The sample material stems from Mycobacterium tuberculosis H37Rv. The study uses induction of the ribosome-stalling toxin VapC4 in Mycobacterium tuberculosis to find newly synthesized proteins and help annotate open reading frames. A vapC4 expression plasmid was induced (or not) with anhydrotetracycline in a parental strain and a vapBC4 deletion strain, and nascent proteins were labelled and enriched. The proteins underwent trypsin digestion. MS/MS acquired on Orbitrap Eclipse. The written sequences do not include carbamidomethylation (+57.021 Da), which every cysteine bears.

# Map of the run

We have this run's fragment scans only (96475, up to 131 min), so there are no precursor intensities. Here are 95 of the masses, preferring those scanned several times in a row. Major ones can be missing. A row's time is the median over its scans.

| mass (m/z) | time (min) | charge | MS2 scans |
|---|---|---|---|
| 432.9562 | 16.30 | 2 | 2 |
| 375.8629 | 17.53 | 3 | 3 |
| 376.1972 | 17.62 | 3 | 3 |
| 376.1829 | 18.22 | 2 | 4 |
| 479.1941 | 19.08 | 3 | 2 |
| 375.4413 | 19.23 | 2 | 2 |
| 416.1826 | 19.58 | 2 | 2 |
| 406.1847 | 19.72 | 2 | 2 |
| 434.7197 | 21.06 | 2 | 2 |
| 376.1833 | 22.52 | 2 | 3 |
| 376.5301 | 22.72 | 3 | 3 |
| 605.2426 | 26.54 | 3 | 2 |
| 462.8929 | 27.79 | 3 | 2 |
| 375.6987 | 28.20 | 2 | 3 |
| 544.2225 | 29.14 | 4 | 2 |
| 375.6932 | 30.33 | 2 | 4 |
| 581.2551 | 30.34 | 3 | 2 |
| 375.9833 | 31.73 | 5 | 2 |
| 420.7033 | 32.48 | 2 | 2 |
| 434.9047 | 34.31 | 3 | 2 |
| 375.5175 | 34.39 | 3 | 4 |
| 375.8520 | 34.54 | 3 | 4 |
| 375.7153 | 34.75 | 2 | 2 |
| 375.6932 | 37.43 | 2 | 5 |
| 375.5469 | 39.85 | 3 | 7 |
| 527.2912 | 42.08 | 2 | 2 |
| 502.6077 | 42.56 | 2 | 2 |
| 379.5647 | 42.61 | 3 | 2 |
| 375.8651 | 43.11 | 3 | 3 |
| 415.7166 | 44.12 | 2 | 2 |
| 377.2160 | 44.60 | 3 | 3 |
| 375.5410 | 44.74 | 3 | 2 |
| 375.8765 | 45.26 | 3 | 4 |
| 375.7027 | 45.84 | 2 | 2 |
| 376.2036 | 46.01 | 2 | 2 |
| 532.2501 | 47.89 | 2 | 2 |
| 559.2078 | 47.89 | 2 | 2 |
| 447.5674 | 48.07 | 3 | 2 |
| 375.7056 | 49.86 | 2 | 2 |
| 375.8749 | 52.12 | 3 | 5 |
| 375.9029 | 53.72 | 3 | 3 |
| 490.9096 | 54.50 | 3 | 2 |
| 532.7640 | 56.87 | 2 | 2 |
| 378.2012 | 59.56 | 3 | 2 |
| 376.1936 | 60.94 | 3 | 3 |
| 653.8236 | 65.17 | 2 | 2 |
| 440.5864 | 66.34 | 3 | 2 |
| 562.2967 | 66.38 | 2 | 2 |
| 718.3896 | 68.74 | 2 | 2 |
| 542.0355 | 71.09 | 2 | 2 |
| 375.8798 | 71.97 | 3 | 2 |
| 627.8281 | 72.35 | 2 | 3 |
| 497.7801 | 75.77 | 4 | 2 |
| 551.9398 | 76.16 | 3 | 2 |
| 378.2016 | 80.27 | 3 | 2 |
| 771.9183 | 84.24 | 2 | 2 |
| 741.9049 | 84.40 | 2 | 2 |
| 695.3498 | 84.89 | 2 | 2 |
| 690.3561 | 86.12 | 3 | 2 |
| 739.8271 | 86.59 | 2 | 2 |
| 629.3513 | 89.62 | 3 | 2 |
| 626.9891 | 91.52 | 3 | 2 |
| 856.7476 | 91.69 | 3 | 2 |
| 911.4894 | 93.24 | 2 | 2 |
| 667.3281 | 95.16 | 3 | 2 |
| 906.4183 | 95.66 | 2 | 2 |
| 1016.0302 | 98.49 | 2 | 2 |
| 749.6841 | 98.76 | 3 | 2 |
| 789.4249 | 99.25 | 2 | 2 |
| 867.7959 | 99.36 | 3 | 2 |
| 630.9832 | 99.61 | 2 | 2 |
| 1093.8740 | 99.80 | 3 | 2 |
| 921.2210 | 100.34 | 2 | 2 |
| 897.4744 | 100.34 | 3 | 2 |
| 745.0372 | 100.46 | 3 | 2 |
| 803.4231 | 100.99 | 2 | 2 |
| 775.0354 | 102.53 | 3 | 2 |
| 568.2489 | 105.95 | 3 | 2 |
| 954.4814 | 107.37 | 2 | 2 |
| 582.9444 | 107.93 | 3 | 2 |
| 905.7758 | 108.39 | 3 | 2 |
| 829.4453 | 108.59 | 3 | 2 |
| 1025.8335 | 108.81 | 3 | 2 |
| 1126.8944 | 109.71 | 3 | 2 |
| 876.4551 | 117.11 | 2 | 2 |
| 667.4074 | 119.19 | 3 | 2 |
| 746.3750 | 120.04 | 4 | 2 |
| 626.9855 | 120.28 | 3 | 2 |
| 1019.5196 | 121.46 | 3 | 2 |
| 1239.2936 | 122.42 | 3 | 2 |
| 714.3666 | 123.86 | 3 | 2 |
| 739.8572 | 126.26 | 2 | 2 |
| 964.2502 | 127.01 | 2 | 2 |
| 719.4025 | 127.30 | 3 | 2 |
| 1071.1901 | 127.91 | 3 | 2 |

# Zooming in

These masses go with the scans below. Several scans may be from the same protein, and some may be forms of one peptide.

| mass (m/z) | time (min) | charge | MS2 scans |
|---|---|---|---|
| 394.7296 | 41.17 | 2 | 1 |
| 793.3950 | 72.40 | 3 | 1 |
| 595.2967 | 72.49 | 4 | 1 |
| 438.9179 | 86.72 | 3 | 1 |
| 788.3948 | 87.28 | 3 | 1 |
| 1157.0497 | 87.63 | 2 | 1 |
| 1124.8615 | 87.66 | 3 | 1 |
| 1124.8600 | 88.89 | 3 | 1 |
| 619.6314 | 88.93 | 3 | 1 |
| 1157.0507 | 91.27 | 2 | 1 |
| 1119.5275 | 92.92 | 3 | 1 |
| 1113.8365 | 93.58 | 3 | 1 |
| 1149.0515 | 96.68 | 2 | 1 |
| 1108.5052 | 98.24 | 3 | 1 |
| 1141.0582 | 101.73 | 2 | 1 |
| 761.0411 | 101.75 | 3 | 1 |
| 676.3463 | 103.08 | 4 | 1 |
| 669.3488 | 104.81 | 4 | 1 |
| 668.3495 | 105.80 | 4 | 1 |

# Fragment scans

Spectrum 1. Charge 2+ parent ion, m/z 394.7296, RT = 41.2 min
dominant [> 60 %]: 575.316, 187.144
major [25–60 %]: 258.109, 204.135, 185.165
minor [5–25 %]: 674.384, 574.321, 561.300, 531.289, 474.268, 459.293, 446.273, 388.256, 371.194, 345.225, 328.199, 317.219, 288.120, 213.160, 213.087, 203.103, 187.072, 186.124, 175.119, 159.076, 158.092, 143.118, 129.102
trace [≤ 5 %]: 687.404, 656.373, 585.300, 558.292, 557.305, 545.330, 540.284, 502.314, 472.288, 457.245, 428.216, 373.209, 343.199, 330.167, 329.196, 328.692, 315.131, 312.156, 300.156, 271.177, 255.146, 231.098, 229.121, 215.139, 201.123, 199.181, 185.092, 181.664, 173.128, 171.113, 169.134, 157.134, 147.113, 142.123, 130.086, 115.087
Interpretation: TLDAAIGK (prob. 0.99)
Protein: Isocitrate dehydrogenase [NADP] 2 (icd-2, O53611)
Identified fragments:
- 147.113: y1
- 204.135: y2
- 317.219: y3
- 388.256: y4
- 459.293: y5
- 574.321: y6
- 687.404: y7
- 215.139: b2
- 330.167: b3
- 129.102: y1-H2O
- 130.086: y1-NH3
- 186.124: y2-H2O
- 312.156: b3-H2O
- 187.144: a2
- 258.109: internal DAA
- 300.156: internal LDA
- 371.194: internal LDAA

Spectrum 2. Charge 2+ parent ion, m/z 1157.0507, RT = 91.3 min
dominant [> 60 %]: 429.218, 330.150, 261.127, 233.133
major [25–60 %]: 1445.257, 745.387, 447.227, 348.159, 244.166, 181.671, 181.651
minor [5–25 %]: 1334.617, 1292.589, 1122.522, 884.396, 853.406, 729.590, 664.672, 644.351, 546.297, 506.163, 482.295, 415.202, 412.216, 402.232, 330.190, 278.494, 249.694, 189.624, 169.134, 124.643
Interpretation: M[Oxidation]LSVVPLM[Oxidation]AGGGMYETGAGGSAPK (prob. 0.55); or M[Oxidation]LSVVPLMAGGGM[Oxidation]YETGAGGSAPK (prob. 0.30)
The doubt is over which residue is modified.
Protein: Isocitrate dehydrogenase [NADP] 2 (icd-2, O53611)
Identified fragments (first sequence):
- 244.166: y2
- 402.232: y4
- 745.387: y9
- 261.127: b2
- 348.159: b3
- 447.227: b4
- 546.297: b5
- 330.150: b3-H2O
- 429.218: b4-H2O
- 482.295: b5-CH4SO
- 233.133: a2

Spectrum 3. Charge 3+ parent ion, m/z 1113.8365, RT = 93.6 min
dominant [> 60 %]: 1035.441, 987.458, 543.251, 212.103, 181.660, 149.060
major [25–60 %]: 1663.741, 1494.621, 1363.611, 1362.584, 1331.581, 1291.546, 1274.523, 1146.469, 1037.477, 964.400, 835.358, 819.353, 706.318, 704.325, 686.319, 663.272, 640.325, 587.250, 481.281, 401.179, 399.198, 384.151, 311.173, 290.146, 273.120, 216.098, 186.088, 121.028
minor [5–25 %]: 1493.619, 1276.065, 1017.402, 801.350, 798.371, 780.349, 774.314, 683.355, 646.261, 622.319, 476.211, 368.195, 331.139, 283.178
Interpretation: TNGQFDPTTM[Oxidation]GTVPNVGLMAQQAEEYGSHDK (prob. 0.99)
Protein: Isocitrate dehydrogenase [NADP] 2 (icd-2, O53611)
Identified fragments:
- 399.198: y3
- 543.251: y5
- 706.318: y6
- 835.358: y7
- 964.400: y8
- 1035.441: y9
- 1291.546: y11
- 1362.584: y12
- 1493.619: y13
- 1663.741: y15
- 987.458: y18++
- 216.098: b2
- 273.120: b3
- 401.179: b4
- 663.272: b6
- 1146.469: y10-NH3
- 1274.523: y11-NH3
- 384.151: b4-NH3
- 186.088: internal GQ
- 212.103: internal PN
- 311.173: internal VPN
- 368.195: internal PNVG
- 481.281: internal PNVGL
- 1494.621: y13 isotope

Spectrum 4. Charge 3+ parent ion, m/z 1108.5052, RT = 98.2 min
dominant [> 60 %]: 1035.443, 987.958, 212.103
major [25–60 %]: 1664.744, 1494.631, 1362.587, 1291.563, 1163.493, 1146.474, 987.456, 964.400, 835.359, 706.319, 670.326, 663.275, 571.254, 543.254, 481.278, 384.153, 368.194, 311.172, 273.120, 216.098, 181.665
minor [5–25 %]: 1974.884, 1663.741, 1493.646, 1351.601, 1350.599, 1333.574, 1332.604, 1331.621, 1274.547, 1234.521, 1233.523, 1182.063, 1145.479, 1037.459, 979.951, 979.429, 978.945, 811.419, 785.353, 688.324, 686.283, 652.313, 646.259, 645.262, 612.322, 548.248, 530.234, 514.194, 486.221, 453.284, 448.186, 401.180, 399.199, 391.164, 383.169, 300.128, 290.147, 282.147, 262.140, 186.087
Compared with scan 3, this peptide measures about 15.99 Da lighter. The peaks in common include that scan's y7, y8, y9, y11, y12, y13, y15 and y18++.
Interpretation: TNGQFDPTTMGTVPNVGLMAQQAEEYGSHDK (prob. 0.99)
Protein: Isocitrate dehydrogenase [NADP] 2 (icd-2, O53611)
Identified fragments:
- 262.140: y2
- 399.199: y3
- 543.254: y5
- 706.319: y6
- 835.359: y7
- 964.400: y8
- 1035.443: y9
- 1163.493: y10
- 1291.563: y11
- 1362.587: y12
- 1493.646: y13
- 1663.741: y15
- 987.456: y18++
- 216.098: b2
- 273.120: b3
- 401.180: b4
- 548.248: b5
- 663.275: b6
- 1350.599: b13
- 1145.479: y10-H2O
- 1146.474: y10-NH3
- 978.945: y18-NH3++
- 383.169: b4-H2O
- 384.153: b4-NH3
- 530.234: b5-H2O
- 645.262: b6-H2O
- 1233.523: b12-H2O
- 1234.521: b12-NH3
- 1332.604: b13-H2O
- 1333.574: b13-NH3
- 186.087: internal GQ
- 212.103: internal PN
- 311.172: internal VPN
- 368.194: internal PNVG
- 391.164: internal QFD
- 448.186: internal GQFD
- 481.278: internal PNVGL
- 612.322: internal PNVGLM
- 987.958: y18++ isotope
- 1351.601: b13 isotope
- 1664.744: y15 isotope

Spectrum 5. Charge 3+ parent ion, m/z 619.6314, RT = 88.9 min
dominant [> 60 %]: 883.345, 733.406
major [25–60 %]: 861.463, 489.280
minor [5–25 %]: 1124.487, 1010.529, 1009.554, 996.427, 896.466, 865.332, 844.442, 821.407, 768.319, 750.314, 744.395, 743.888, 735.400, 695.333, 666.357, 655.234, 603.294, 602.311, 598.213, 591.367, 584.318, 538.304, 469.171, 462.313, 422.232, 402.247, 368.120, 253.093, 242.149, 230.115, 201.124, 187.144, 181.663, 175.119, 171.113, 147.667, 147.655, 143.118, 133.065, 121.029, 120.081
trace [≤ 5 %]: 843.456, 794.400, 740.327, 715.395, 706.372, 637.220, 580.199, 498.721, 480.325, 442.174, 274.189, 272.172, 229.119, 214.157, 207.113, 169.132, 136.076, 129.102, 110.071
Interpretation: DHDTEGLDIQIMSQVR (prob. 0.99)
Protein: Isocitrate dehydrogenase [NADP] 2 (icd-2, O53611)
Identified fragments:
- 175.119: y1
- 274.189: y2
- 402.247: y3
- 489.280: y4
- 733.406: y6
- 861.463: y7
- 253.093: b2
- 368.120: b3
- 469.171: b4
- 598.213: b5
- 655.234: b6
- 768.319: b7
- 883.345: b8
- 442.174: b8++
- 996.427: b9
- 498.721: b9++
- 1124.487: b10
- 602.311: y5-H2O
- 603.294: y5-NH3
- 715.395: y6-H2O
- 843.456: y7-H2O
- 844.442: y7-NH3
- 422.232: y7-H2O++
- 794.400: y14-NH3++
- 580.199: b5-H2O
- 637.220: b6-H2O
- 750.314: b7-H2O
- 865.332: b8-H2O
- 740.327: a7
- 143.118: internal GL-CO
- 171.113: internal GL
- 201.124: internal LD-CO
- 214.157: internal IQ-CO
- 229.119: internal LD
- 242.149: internal IQ
- 110.071: immonium H

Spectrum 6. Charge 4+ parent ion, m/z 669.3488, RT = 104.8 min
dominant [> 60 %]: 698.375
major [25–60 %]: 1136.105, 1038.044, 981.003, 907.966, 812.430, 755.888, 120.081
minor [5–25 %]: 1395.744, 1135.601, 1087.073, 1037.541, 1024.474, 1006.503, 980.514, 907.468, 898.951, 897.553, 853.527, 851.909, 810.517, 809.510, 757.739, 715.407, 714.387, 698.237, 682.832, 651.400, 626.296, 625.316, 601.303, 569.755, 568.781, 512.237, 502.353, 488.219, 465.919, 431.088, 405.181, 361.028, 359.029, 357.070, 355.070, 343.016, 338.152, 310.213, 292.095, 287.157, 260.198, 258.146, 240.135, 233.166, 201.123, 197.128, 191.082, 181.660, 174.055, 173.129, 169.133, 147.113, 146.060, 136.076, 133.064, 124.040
Interpretation: ISGM[Oxidation]PVLFW[Trp->Kynurenin]LDPYRPHENELIK (prob. 0.90)
Protein: Isocitrate dehydrogenase [NADP] 2 (icd-2, O53611)
Identified fragments:
- 147.113: y1
- 260.198: y2
- 1395.744: y11
- 698.375: y11++
- 465.919: y11+++
- 755.888: y12++
- 812.430: y13++
- 907.468: y14++
- 981.003: y15++
- 1037.541: y16++
- 1087.073: y17++
- 201.123: b2
- 258.146: b3
- 405.181: b4
- 601.303: b6
- 714.387: b7
- 898.951: y14-NH3++
- 240.135: b3-H2O
- 173.129: a2
- 169.133: internal PV-CO
- 197.128: internal PV
- 292.095: internal SGM[Oxidation]
- 310.213: internal PVL
- 338.152: internal FW[Trp->Kynurenin]
- 120.081: immonium F
- 136.076: immonium Y
- 907.966: y14++ isotope
- 1038.044: y16++ isotope

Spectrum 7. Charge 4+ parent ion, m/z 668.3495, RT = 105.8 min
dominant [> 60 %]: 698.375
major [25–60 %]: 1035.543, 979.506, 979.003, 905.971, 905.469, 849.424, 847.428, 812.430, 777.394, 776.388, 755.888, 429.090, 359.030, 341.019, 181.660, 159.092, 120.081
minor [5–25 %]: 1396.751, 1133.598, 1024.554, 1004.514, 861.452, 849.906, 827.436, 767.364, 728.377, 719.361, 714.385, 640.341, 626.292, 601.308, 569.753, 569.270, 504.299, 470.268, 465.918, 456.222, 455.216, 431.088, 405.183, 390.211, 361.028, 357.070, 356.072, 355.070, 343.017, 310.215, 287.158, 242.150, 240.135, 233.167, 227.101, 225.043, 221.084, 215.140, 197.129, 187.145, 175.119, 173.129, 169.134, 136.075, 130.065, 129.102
Compared with scan 6, this peptide measures about 4.00 Da lighter. The peaks in common include scan 6's b4, b6, b7, y11++, y11+++, y12++ and y13++. Moved by the same mass, divided by the ion's charge: that scan's y14++ to 905.469, y15++ to 979.003, y16++ to 1035.543.
Interpretation: ISGM[Oxidation]PVLFWLDPYRPHENELIK (prob. 0.90)
Protein: Isocitrate dehydrogenase [NADP] 2 (icd-2, O53611)
Identified fragments:
- 187.145: y3++
- 698.375: y11++
- 465.918: y11+++
- 755.888: y12++
- 812.430: y13++
- 905.469: y14++
- 979.003: y15++
- 1035.543: y16++
- 1133.598: y18++
- 405.183: b4
- 601.308: b6
- 714.385: b7
- 861.452: b8
- 129.102: y1-H2O
- 728.377: y6-NH3
- 240.135: b3-H2O
- 173.129: a2
- 169.134: internal PV-CO
- 197.129: internal PV
- 310.215: internal PVL
- 120.081: immonium F
- 136.075: immonium Y
- 159.092: immonium W
- 905.971: y14++ isotope
- 979.506: y15++ isotope

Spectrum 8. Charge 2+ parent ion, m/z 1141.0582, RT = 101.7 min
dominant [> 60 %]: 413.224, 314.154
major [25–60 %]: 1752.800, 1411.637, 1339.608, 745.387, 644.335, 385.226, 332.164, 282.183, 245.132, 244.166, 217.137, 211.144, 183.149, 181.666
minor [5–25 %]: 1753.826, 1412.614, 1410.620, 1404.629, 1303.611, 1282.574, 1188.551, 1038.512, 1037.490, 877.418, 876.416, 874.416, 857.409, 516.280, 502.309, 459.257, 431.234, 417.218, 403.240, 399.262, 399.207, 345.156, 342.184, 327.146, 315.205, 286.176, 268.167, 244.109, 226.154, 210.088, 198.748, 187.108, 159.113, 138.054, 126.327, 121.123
Interpretation: MLSVVPLMAGGGMYETGAGGSAPK (prob. 0.99)
Protein: Isocitrate dehydrogenase [NADP] 2 (icd-2, O53611)
Identified fragments:
- 244.166: y2
- 315.205: y3
- 459.257: y5
- 516.280: y6
- 644.335: y8
- 745.387: y9
- 874.416: y10
- 1037.490: y11
- 1282.574: y14
- 1339.608: y15
- 1410.620: y16
- 876.416: y19++
- 245.132: b2
- 332.164: b3
- 431.234: b4
- 226.154: y2-H2O
- 857.409: y10-NH3
- 314.154: b3-H2O
- 413.224: b4-H2O
- 217.137: a2
- 403.240: a4
- 159.113: internal SV-CO
- 183.149: internal PL-CO
- 187.108: internal SV
- 211.144: internal PL
- 268.167: internal SVV-H2O
- 286.176: internal SVV
- 342.184: internal PLM
- 399.262: internal LSVV

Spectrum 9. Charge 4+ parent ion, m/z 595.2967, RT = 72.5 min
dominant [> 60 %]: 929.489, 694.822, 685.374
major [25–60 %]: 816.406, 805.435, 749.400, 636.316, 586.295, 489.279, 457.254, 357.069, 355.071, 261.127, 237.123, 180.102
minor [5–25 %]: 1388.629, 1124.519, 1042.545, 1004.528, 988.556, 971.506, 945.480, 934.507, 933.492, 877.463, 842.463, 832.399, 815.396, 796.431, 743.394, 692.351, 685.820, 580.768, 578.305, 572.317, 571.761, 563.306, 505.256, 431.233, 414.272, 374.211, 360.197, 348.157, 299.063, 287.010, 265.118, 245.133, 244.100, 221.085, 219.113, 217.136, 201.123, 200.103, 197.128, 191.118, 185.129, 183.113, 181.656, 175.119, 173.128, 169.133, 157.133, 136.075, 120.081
Interpretation: TYLKDHDTEGLDIQIM[Oxidation]SQVR (prob. 0.90)
Protein: Isocitrate dehydrogenase [NADP] 2 (icd-2, O53611)
Identified fragments:
- 175.119: y1
- 489.279: y4
- 636.316: y5
- 749.400: y6
- 877.463: y7
- 265.118: b2
- 580.768: b10++
- 1388.629: b12
- 694.822: b12++
- 815.396: b14++
- 572.317: y5-CH4SO
- 360.197: b3-H2O
- 571.761: b10-H2O++
- 685.820: b12-H2O++
- 237.123: a2
- 136.075: immonium Y
Looks chimeric with: AIAQLNFANAR (2+), giving b2 185.129, y5 578.305, y6 692.351, y7 805.435, y8 933.492, y9 1004.528

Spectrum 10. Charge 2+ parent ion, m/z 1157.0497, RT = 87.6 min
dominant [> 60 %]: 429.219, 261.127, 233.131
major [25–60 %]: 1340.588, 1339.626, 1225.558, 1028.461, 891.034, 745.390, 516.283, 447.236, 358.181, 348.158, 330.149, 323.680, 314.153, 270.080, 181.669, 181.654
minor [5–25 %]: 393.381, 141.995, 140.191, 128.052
Compared with scan 8, the neutral mass is about 31.98 Da heavier. Recurring here: scan 8's y6, y9 and y15.
Interpretation: M[Oxidation]LSVVPLM[Oxidation]AGGGMYETGAGGSAPK (prob. 0.85); or M[Oxidation]LSVVPLMAGGGM[Oxidation]YETGAGGSAPK (prob. 0.05)
The doubt is over which residue is modified.
Protein: Isocitrate dehydrogenase [NADP] 2 (icd-2, O53611)
Identified fragments (first sequence):
- 516.283: y6
- 745.390: y9
- 1225.558: y13
- 1339.626: y15
- 261.127: b2
- 348.158: b3
- 447.236: b4
- 330.149: b3-H2O
- 429.219: b4-H2O
- 233.131: a2
- 358.181: internal PLM[Oxidation]

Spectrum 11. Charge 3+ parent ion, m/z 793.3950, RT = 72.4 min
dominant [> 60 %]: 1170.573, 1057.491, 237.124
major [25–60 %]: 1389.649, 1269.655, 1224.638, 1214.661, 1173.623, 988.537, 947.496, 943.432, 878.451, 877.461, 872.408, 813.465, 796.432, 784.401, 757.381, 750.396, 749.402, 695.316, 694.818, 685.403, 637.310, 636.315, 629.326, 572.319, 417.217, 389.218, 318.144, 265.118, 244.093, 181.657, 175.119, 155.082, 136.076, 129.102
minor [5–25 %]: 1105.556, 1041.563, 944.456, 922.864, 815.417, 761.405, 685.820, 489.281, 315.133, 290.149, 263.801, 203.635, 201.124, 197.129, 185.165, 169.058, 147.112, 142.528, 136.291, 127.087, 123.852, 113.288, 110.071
Same neutral mass as scan 9, in a different charge state and at about the same time. The peaks in common include that scan's b2, b12++, y1, y4, y5, y6 and y7.
Interpretation: TYLKDHDTEGLDIQIM[Oxidation]SQVR (prob. 0.90)
Protein: Isocitrate dehydrogenase [NADP] 2 (icd-2, O53611)
Identified fragments:
- 175.119: y1
- 489.281: y4
- 636.315: y5
- 749.402: y6
- 877.461: y7
- 1105.556: y9
- 265.118: b2
- 637.310: b11++
- 694.818: b12++
- 572.319: y5-CH4SO
- 685.403: y6-CH4SO
- 813.465: y7-CH4SO
- 629.326: y11-H2O++
- 685.820: b12-H2O++
- 237.124: a2
- 110.071: immonium H
- 136.076: immonium Y
- 695.316: b12++ isotope
Looks chimeric with: GPYVINADGAPLEDR (2+), giving b2 155.082, y2 290.149, b3 318.144, b4 417.217, y7 757.381, y8 872.408, y10 1057.491, y11 1170.573, y12 1269.655

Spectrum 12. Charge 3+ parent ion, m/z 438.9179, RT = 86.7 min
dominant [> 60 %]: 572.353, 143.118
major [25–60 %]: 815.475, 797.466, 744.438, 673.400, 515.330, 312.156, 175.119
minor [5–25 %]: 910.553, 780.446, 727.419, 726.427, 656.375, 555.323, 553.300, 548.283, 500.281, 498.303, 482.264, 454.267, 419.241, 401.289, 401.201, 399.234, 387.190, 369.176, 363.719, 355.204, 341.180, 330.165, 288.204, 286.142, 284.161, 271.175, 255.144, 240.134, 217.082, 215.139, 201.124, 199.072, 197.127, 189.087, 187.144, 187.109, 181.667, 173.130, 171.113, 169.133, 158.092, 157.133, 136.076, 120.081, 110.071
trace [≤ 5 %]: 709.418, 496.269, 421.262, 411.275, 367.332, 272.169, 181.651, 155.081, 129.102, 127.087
Interpretation: GLDTIAATGNILR (prob. 0.99)
Protein: Isocitrate dehydrogenase [NADP] 2 (icd-2, O53611)
Identified fragments:
- 175.119: y1
- 288.204: y2
- 401.289: y3
- 515.330: y4
- 572.353: y5
- 673.400: y6
- 744.438: y7
- 815.475: y8
- 171.113: b2
- 286.142: b3
- 387.190: b4
- 158.092: y1-NH3
- 271.175: y2-NH3
- 498.303: y4-NH3
- 555.323: y5-NH3
- 656.375: y6-NH3
- 726.427: y7-H2O
- 363.719: y7-H2O++
- 797.466: y8-H2O
- 399.234: y8-H2O++
- 910.553: y9-H2O
- 369.176: b4-H2O
- 482.264: b5-H2O
- 553.300: b6-H2O
- 143.118: a2
- 187.144: internal TI-CO
- 189.087: internal DT-CO
- 197.127: internal TI-H2O
- 199.072: internal DT-H2O
- 215.139: internal TI
- 217.082: internal DT
- 312.156: internal LDT-H2O
- 330.165: internal LDT
- 401.201: internal DTIA

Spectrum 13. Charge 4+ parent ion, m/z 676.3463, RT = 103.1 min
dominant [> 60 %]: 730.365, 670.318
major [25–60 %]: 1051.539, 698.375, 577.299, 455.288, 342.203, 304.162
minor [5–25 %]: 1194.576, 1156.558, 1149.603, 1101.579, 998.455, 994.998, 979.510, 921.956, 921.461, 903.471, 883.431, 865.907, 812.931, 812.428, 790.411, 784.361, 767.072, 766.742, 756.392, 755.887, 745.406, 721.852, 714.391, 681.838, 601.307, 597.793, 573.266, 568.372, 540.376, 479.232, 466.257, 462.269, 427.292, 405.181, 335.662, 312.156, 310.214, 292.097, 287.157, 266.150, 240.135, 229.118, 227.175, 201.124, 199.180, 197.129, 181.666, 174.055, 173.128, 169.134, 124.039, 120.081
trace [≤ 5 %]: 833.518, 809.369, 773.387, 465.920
Interpretation: ISGM[Oxidation]PVLFW[Dioxidation]LDPYRPHENELIK (prob. 0.40); or another sequence or form (prob. 0.60)
Protein: Isocitrate dehydrogenase [NADP] 2 (icd-2, O53611), if the peptide is right
Identified fragments:
- 745.406: y6
- 698.375: y11++
- 465.920: y11+++
- 755.887: y12++
- 812.428: y13++
- 921.461: y14++
- 994.998: y15++
- 1051.539: y16++
- 1149.603: y18++
- 766.742: y18+++
- 201.124: b2
- 405.181: b4
- 601.307: b6
- 714.391: b7
- 240.135: b3-H2O
- 173.128: a2
- 292.097: internal SGM[Oxidation]
- 310.214: internal PVL
- 479.232: internal LFW[Dioxidation]
- 120.081: immonium F
- 466.257: y11+++ isotope
- 756.392: y12++ isotope
- 767.072: y18+++ isotope
- 812.931: y13++ isotope
- 921.956: y14++ isotope

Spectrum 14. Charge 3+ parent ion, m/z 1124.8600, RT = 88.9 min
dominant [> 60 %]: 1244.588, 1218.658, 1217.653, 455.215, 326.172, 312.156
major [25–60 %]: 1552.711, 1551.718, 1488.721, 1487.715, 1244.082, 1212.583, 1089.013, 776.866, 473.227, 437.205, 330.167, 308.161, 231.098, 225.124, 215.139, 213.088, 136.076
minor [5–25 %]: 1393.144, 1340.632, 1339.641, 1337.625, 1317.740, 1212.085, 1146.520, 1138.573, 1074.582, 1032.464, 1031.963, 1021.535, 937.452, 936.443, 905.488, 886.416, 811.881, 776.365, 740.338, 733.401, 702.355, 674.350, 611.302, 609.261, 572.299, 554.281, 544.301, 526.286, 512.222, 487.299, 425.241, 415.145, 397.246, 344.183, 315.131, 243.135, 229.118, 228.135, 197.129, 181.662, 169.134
Interpretation: ELTEVQGEPVDIGGYYAPDSDMTTAVM[Oxidation]RPSK (prob. 0.90)
Protein: Isocitrate dehydrogenase [NADP] 2 (icd-2, O53611)
Identified fragments:
- 487.299: y4
- 733.401: y6
- 905.488: y8
- 1339.641: y12
- 1551.718: y14
- 776.365: y14++
- 811.881: y15++
- 1031.963: y19++
- 1244.082: y23++
- 243.135: b2
- 344.183: b3
- 473.227: b4
- 572.299: b5
- 886.416: b8
- 1487.715: y14-CH4SO
- 1212.085: y23-CH4SO++
- 225.124: b2-H2O
- 326.172: b3-H2O
- 455.215: b4-H2O
- 554.281: b5-H2O
- 740.338: b7-NH3
- 215.139: a2
- 544.301: a5
- 228.135: internal IGG
- 312.156: internal PVD
- 315.131: internal QGE
- 330.167: internal TEV
- 415.145: internal PDSD
- 425.241: internal PVDI
- 136.076: immonium Y
- 776.866: y14++ isotope
- 1032.464: y19++ isotope
- 1212.583: y23-CH4SO++ isotope
- 1244.588: y23++ isotope
- 1488.721: y14-CH4SO isotope
- 1552.711: y14 isotope

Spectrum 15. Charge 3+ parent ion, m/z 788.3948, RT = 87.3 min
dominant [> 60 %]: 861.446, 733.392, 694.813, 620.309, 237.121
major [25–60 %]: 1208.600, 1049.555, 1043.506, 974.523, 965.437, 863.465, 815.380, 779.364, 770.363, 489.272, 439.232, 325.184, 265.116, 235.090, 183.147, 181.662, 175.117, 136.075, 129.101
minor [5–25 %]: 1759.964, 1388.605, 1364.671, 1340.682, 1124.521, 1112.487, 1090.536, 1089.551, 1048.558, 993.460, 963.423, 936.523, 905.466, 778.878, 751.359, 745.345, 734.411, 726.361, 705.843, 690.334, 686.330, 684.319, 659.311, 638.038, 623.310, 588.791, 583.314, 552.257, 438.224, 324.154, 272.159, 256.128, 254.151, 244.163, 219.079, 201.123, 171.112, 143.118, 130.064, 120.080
Interpretation: TYLKDHDTEGLDIQIMSQVR with an M+1 precursor (prob. 0.90)
Protein: Isocitrate dehydrogenase [NADP] 2 (icd-2, O53611)
Identified fragments:
- 175.117: y1
- 489.272: y4
- 620.309: y5
- 733.392: y6
- 861.446: y7
- 974.523: y8
- 1089.551: y9
- 265.116: b2
- 552.257: b9++
- 1388.605: b12
- 694.813: b12++
- 751.359: b13++
- 815.380: b14++
- 686.330: y12-NH3++
- 237.121: a2
- 136.075: immonium Y

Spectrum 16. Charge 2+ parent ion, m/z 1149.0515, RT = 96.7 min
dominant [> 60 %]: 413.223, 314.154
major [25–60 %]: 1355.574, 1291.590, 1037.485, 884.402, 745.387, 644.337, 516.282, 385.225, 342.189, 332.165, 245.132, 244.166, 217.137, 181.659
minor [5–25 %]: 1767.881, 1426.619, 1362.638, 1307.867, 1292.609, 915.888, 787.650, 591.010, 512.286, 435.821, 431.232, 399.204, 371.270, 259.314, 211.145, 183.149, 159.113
Against scan 10, this peptide measures about 16.00 Da lighter. Shared peaks include that scan's y6 and y9. Moved by the same mass: that scan's b2 to 245.132, b3 to 332.165, b4 to 431.232.
Interpretation: MLSVVPLMAGGGM[Oxidation]YETGAGGSAPK (prob. 0.90)
Protein: Isocitrate dehydrogenase [NADP] 2 (icd-2, O53611)
Identified fragments:
- 244.166: y2
- 516.282: y6
- 644.337: y8
- 745.387: y9
- 1037.485: y11
- 1355.574: y15
- 1426.619: y16
- 884.402: y19++
- 245.132: b2
- 332.165: b3
- 431.232: b4
- 1291.590: y15-CH4SO
- 1362.638: y16-CH4SO
- 314.154: b3-H2O
- 413.223: b4-H2O
- 512.286: b5-H2O
- 217.137: a2
- 183.149: internal PL-CO
- 211.145: internal PL

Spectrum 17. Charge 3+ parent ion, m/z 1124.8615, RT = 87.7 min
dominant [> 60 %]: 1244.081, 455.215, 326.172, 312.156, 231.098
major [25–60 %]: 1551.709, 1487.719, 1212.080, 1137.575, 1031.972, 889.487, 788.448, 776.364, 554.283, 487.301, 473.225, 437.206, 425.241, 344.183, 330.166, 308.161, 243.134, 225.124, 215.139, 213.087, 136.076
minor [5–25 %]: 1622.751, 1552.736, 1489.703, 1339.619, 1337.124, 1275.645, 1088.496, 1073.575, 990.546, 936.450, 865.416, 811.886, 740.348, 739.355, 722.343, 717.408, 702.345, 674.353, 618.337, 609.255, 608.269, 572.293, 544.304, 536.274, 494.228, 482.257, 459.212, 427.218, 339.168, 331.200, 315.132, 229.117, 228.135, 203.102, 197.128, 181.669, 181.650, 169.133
The same precursor as scan 14. A modification may sit on another residue here, which would move the fragments between the two sites. Recurring here: scan 14's b5, y4, y12, y14, y14++, y15++, y19++ and y23++.
Interpretation: ELTEVQGEPVDIGGYYAPDSDM[Oxidation]TTAVMRPSK (prob. 0.99)
Protein: Isocitrate dehydrogenase [NADP] 2 (icd-2, O53611)
Identified fragments:
- 331.200: y3
- 487.301: y4
- 618.337: y5
- 717.408: y6
- 788.448: y7
- 889.487: y8
- 990.546: y9
- 1137.575: y10
- 1339.619: y12
- 1551.709: y14
- 776.364: y14++
- 1622.751: y15
- 811.886: y15++
- 1031.972: y19++
- 1088.496: y20++
- 1244.081: y23++
- 1337.124: y25++
- 243.134: b2
- 344.183: b3
- 473.225: b4
- 572.293: b5
- 1073.575: y10-CH4SO
- 1275.645: y12-CH4SO
- 1487.719: y14-CH4SO
- 1212.080: y23-CH4SO++
- 225.124: b2-H2O
- 326.172: b3-H2O
- 455.215: b4-H2O
- 554.283: b5-H2O
- 739.355: b7-H2O
- 740.348: b7-NH3
- 215.139: a2
- 169.133: internal PV-CO
- 197.128: internal PV
- 203.102: internal TT
- 213.087: internal PD
- 228.135: internal VQ
- 229.117: internal EV
- 231.098: internal TE
- 312.156: internal PVD
- 315.132: internal QGE
- 330.166: internal TEV
- 425.241: internal PVDI
- 136.076: immonium Y

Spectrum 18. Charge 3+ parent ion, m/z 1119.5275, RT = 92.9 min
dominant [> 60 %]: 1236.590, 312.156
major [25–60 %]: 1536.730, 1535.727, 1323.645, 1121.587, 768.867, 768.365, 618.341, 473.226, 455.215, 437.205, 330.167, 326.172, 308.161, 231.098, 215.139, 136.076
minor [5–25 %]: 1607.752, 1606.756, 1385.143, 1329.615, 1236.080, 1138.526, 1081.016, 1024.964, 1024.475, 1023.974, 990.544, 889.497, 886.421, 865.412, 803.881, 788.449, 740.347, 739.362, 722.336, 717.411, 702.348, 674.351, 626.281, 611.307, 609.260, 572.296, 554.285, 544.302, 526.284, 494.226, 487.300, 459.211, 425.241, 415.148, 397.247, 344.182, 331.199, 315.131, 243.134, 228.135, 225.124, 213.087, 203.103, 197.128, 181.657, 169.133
Against scan 14, this peptide measures about 16.00 Da lighter. The peaks in common include scan 14's b2, b3, b4, b5, b8 and y4. Moved by the same mass, divided by the ion's charge: that scan's y6 to 717.411, y8 to 889.497, y12 to 1323.645, y14 to 1535.727, y14++ to 768.365.
Interpretation: ELTEVQGEPVDIGGYYAPDSDMTTAVMRPSK (prob. 0.99)
Protein: Isocitrate dehydrogenase [NADP] 2 (icd-2, O53611)
Identified fragments:
- 331.199: y3
- 487.300: y4
- 618.341: y5
- 717.411: y6
- 788.449: y7
- 889.497: y8
- 990.544: y9
- 1121.587: y10
- 1323.645: y12
- 1535.727: y14
- 768.365: y14++
- 1606.756: y15
- 803.881: y15++
- 1023.974: y19++
- 1236.080: y23++
- 243.134: b2
- 344.182: b3
- 473.226: b4
- 572.296: b5
- 886.421: b8
- 225.124: b2-H2O
- 326.172: b3-H2O
- 455.215: b4-H2O
- 554.285: b5-H2O
- 739.362: b7-H2O
- 740.347: b7-NH3
- 215.139: a2
- 544.302: a5
- 169.133: internal PV-CO
- 197.128: internal PV
- 203.103: internal TT
- 213.087: internal PD
- 228.135: internal VQ
- 231.098: internal TE
- 312.156: internal PVD
- 315.131: internal QGE
- 330.167: internal TEV
- 415.148: internal PDSD
- 425.241: internal PVDI
- 136.076: immonium Y
- 768.867: y14++ isotope
- 1024.475: y19++ isotope
- 1536.730: y14 isotope
- 1607.752: y15 isotope

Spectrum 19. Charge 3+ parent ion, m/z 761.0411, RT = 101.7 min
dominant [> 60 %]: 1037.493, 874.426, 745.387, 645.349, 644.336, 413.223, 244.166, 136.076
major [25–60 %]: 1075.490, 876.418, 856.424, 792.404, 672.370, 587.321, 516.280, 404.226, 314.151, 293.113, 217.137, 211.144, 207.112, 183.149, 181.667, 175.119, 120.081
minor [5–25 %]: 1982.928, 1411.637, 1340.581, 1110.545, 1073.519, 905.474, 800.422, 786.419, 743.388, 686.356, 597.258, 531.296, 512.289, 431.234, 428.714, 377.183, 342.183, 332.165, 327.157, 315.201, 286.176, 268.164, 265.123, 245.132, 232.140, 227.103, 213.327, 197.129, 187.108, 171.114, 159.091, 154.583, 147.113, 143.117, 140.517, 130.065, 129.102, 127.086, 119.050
The same neutral mass as scan 8, at another charge and at about the same time. The peaks in common include that scan's y2, y3, y6, y8, y9, y10, y11 and y19++.
Interpretation: MLSVVPLMAGGGMYETGAGGSAPK (prob. 0.99)
Protein: Isocitrate dehydrogenase [NADP] 2 (icd-2, O53611)
Identified fragments:
- 147.113: y1
- 244.166: y2
- 315.201: y3
- 516.280: y6
- 587.321: y7
- 644.336: y8
- 745.387: y9
- 874.426: y10
- 1037.493: y11
- 876.418: y19++
- 245.132: b2
- 332.165: b3
- 431.234: b4
- 129.102: y1-H2O
- 856.424: y10-H2O
- 428.714: y10-H2O++
- 314.151: b3-H2O
- 413.223: b4-H2O
- 512.289: b5-H2O
- 217.137: a2
- 183.149: internal PL-CO
- 187.108: internal SV
- 197.129: internal VP
- 211.144: internal PL
- 268.164: internal SVV-H2O
- 286.176: internal SVV
- 293.113: internal YE
- 342.183: internal PLM
- 136.076: immonium Y

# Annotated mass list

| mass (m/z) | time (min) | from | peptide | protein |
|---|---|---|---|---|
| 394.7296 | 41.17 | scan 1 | TLDAAIGK | icd-2 |
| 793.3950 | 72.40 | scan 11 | TYLKDHDTEGLDIQIM[Oxidation]SQVR | icd-2 |
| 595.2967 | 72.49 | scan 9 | TYLKDHDTEGLDIQIM[Oxidation]SQVR | icd-2 |
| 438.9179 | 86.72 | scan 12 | GLDTIAATGNILR | icd-2 |
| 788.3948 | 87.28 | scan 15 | TYLKDHDTEGLDIQIMSQVR with an M+1 precursor | icd-2 |
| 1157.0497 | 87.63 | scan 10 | M[Oxidation]LSVVPLM[Oxidation]AGGGMYETGAGGSAPK (site uncertain) | icd-2 |
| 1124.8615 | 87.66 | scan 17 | ELTEVQGEPVDIGGYYAPDSDM[Oxidation]TTAVMRPSK | icd-2 |
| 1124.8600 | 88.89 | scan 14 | ELTEVQGEPVDIGGYYAPDSDMTTAVM[Oxidation]RPSK | icd-2 |
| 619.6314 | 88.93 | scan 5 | DHDTEGLDIQIMSQVR | icd-2 |
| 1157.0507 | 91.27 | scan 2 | M[Oxidation]LSVVPLM[Oxidation]AGGGMYETGAGGSAPK (site uncertain) | icd-2 |
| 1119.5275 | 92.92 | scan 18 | ELTEVQGEPVDIGGYYAPDSDMTTAVMRPSK | icd-2 |
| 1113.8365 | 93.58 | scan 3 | TNGQFDPTTM[Oxidation]GTVPNVGLMAQQAEEYGSHDK | icd-2 |
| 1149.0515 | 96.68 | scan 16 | MLSVVPLMAGGGM[Oxidation]YETGAGGSAPK | icd-2 |
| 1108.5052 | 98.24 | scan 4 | TNGQFDPTTMGTVPNVGLMAQQAEEYGSHDK | icd-2 |
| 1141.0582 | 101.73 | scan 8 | MLSVVPLMAGGGMYETGAGGSAPK | icd-2 |
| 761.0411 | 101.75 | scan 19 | MLSVVPLMAGGGMYETGAGGSAPK | icd-2 |
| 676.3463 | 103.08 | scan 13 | ISGM[Oxidation]PVLFW[Dioxidation]LDPYRPHENELIK (only a guess) | icd-2, if the peptide is right |
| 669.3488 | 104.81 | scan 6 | ISGM[Oxidation]PVLFW[Trp->Kynurenin]LDPYRPHENELIK | icd-2 |
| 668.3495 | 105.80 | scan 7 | ISGM[Oxidation]PVLFWLDPYRPHENELIK | icd-2 |

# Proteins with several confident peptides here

- Scans 1, 2, 3, 4, 5, 6, 7, 8, 9, 10, 11, 12, 14, 15, 16, 17, 18 and 19: 8 peptides of Isocitrate dehydrogenase [NADP] 2 (icd-2, O53611). These scans cover residues 397-427, 482-503, 507-526, 538-550, 568-591, 635-642 and 704-734 of its 745 residues. Scan 13 may belong here too.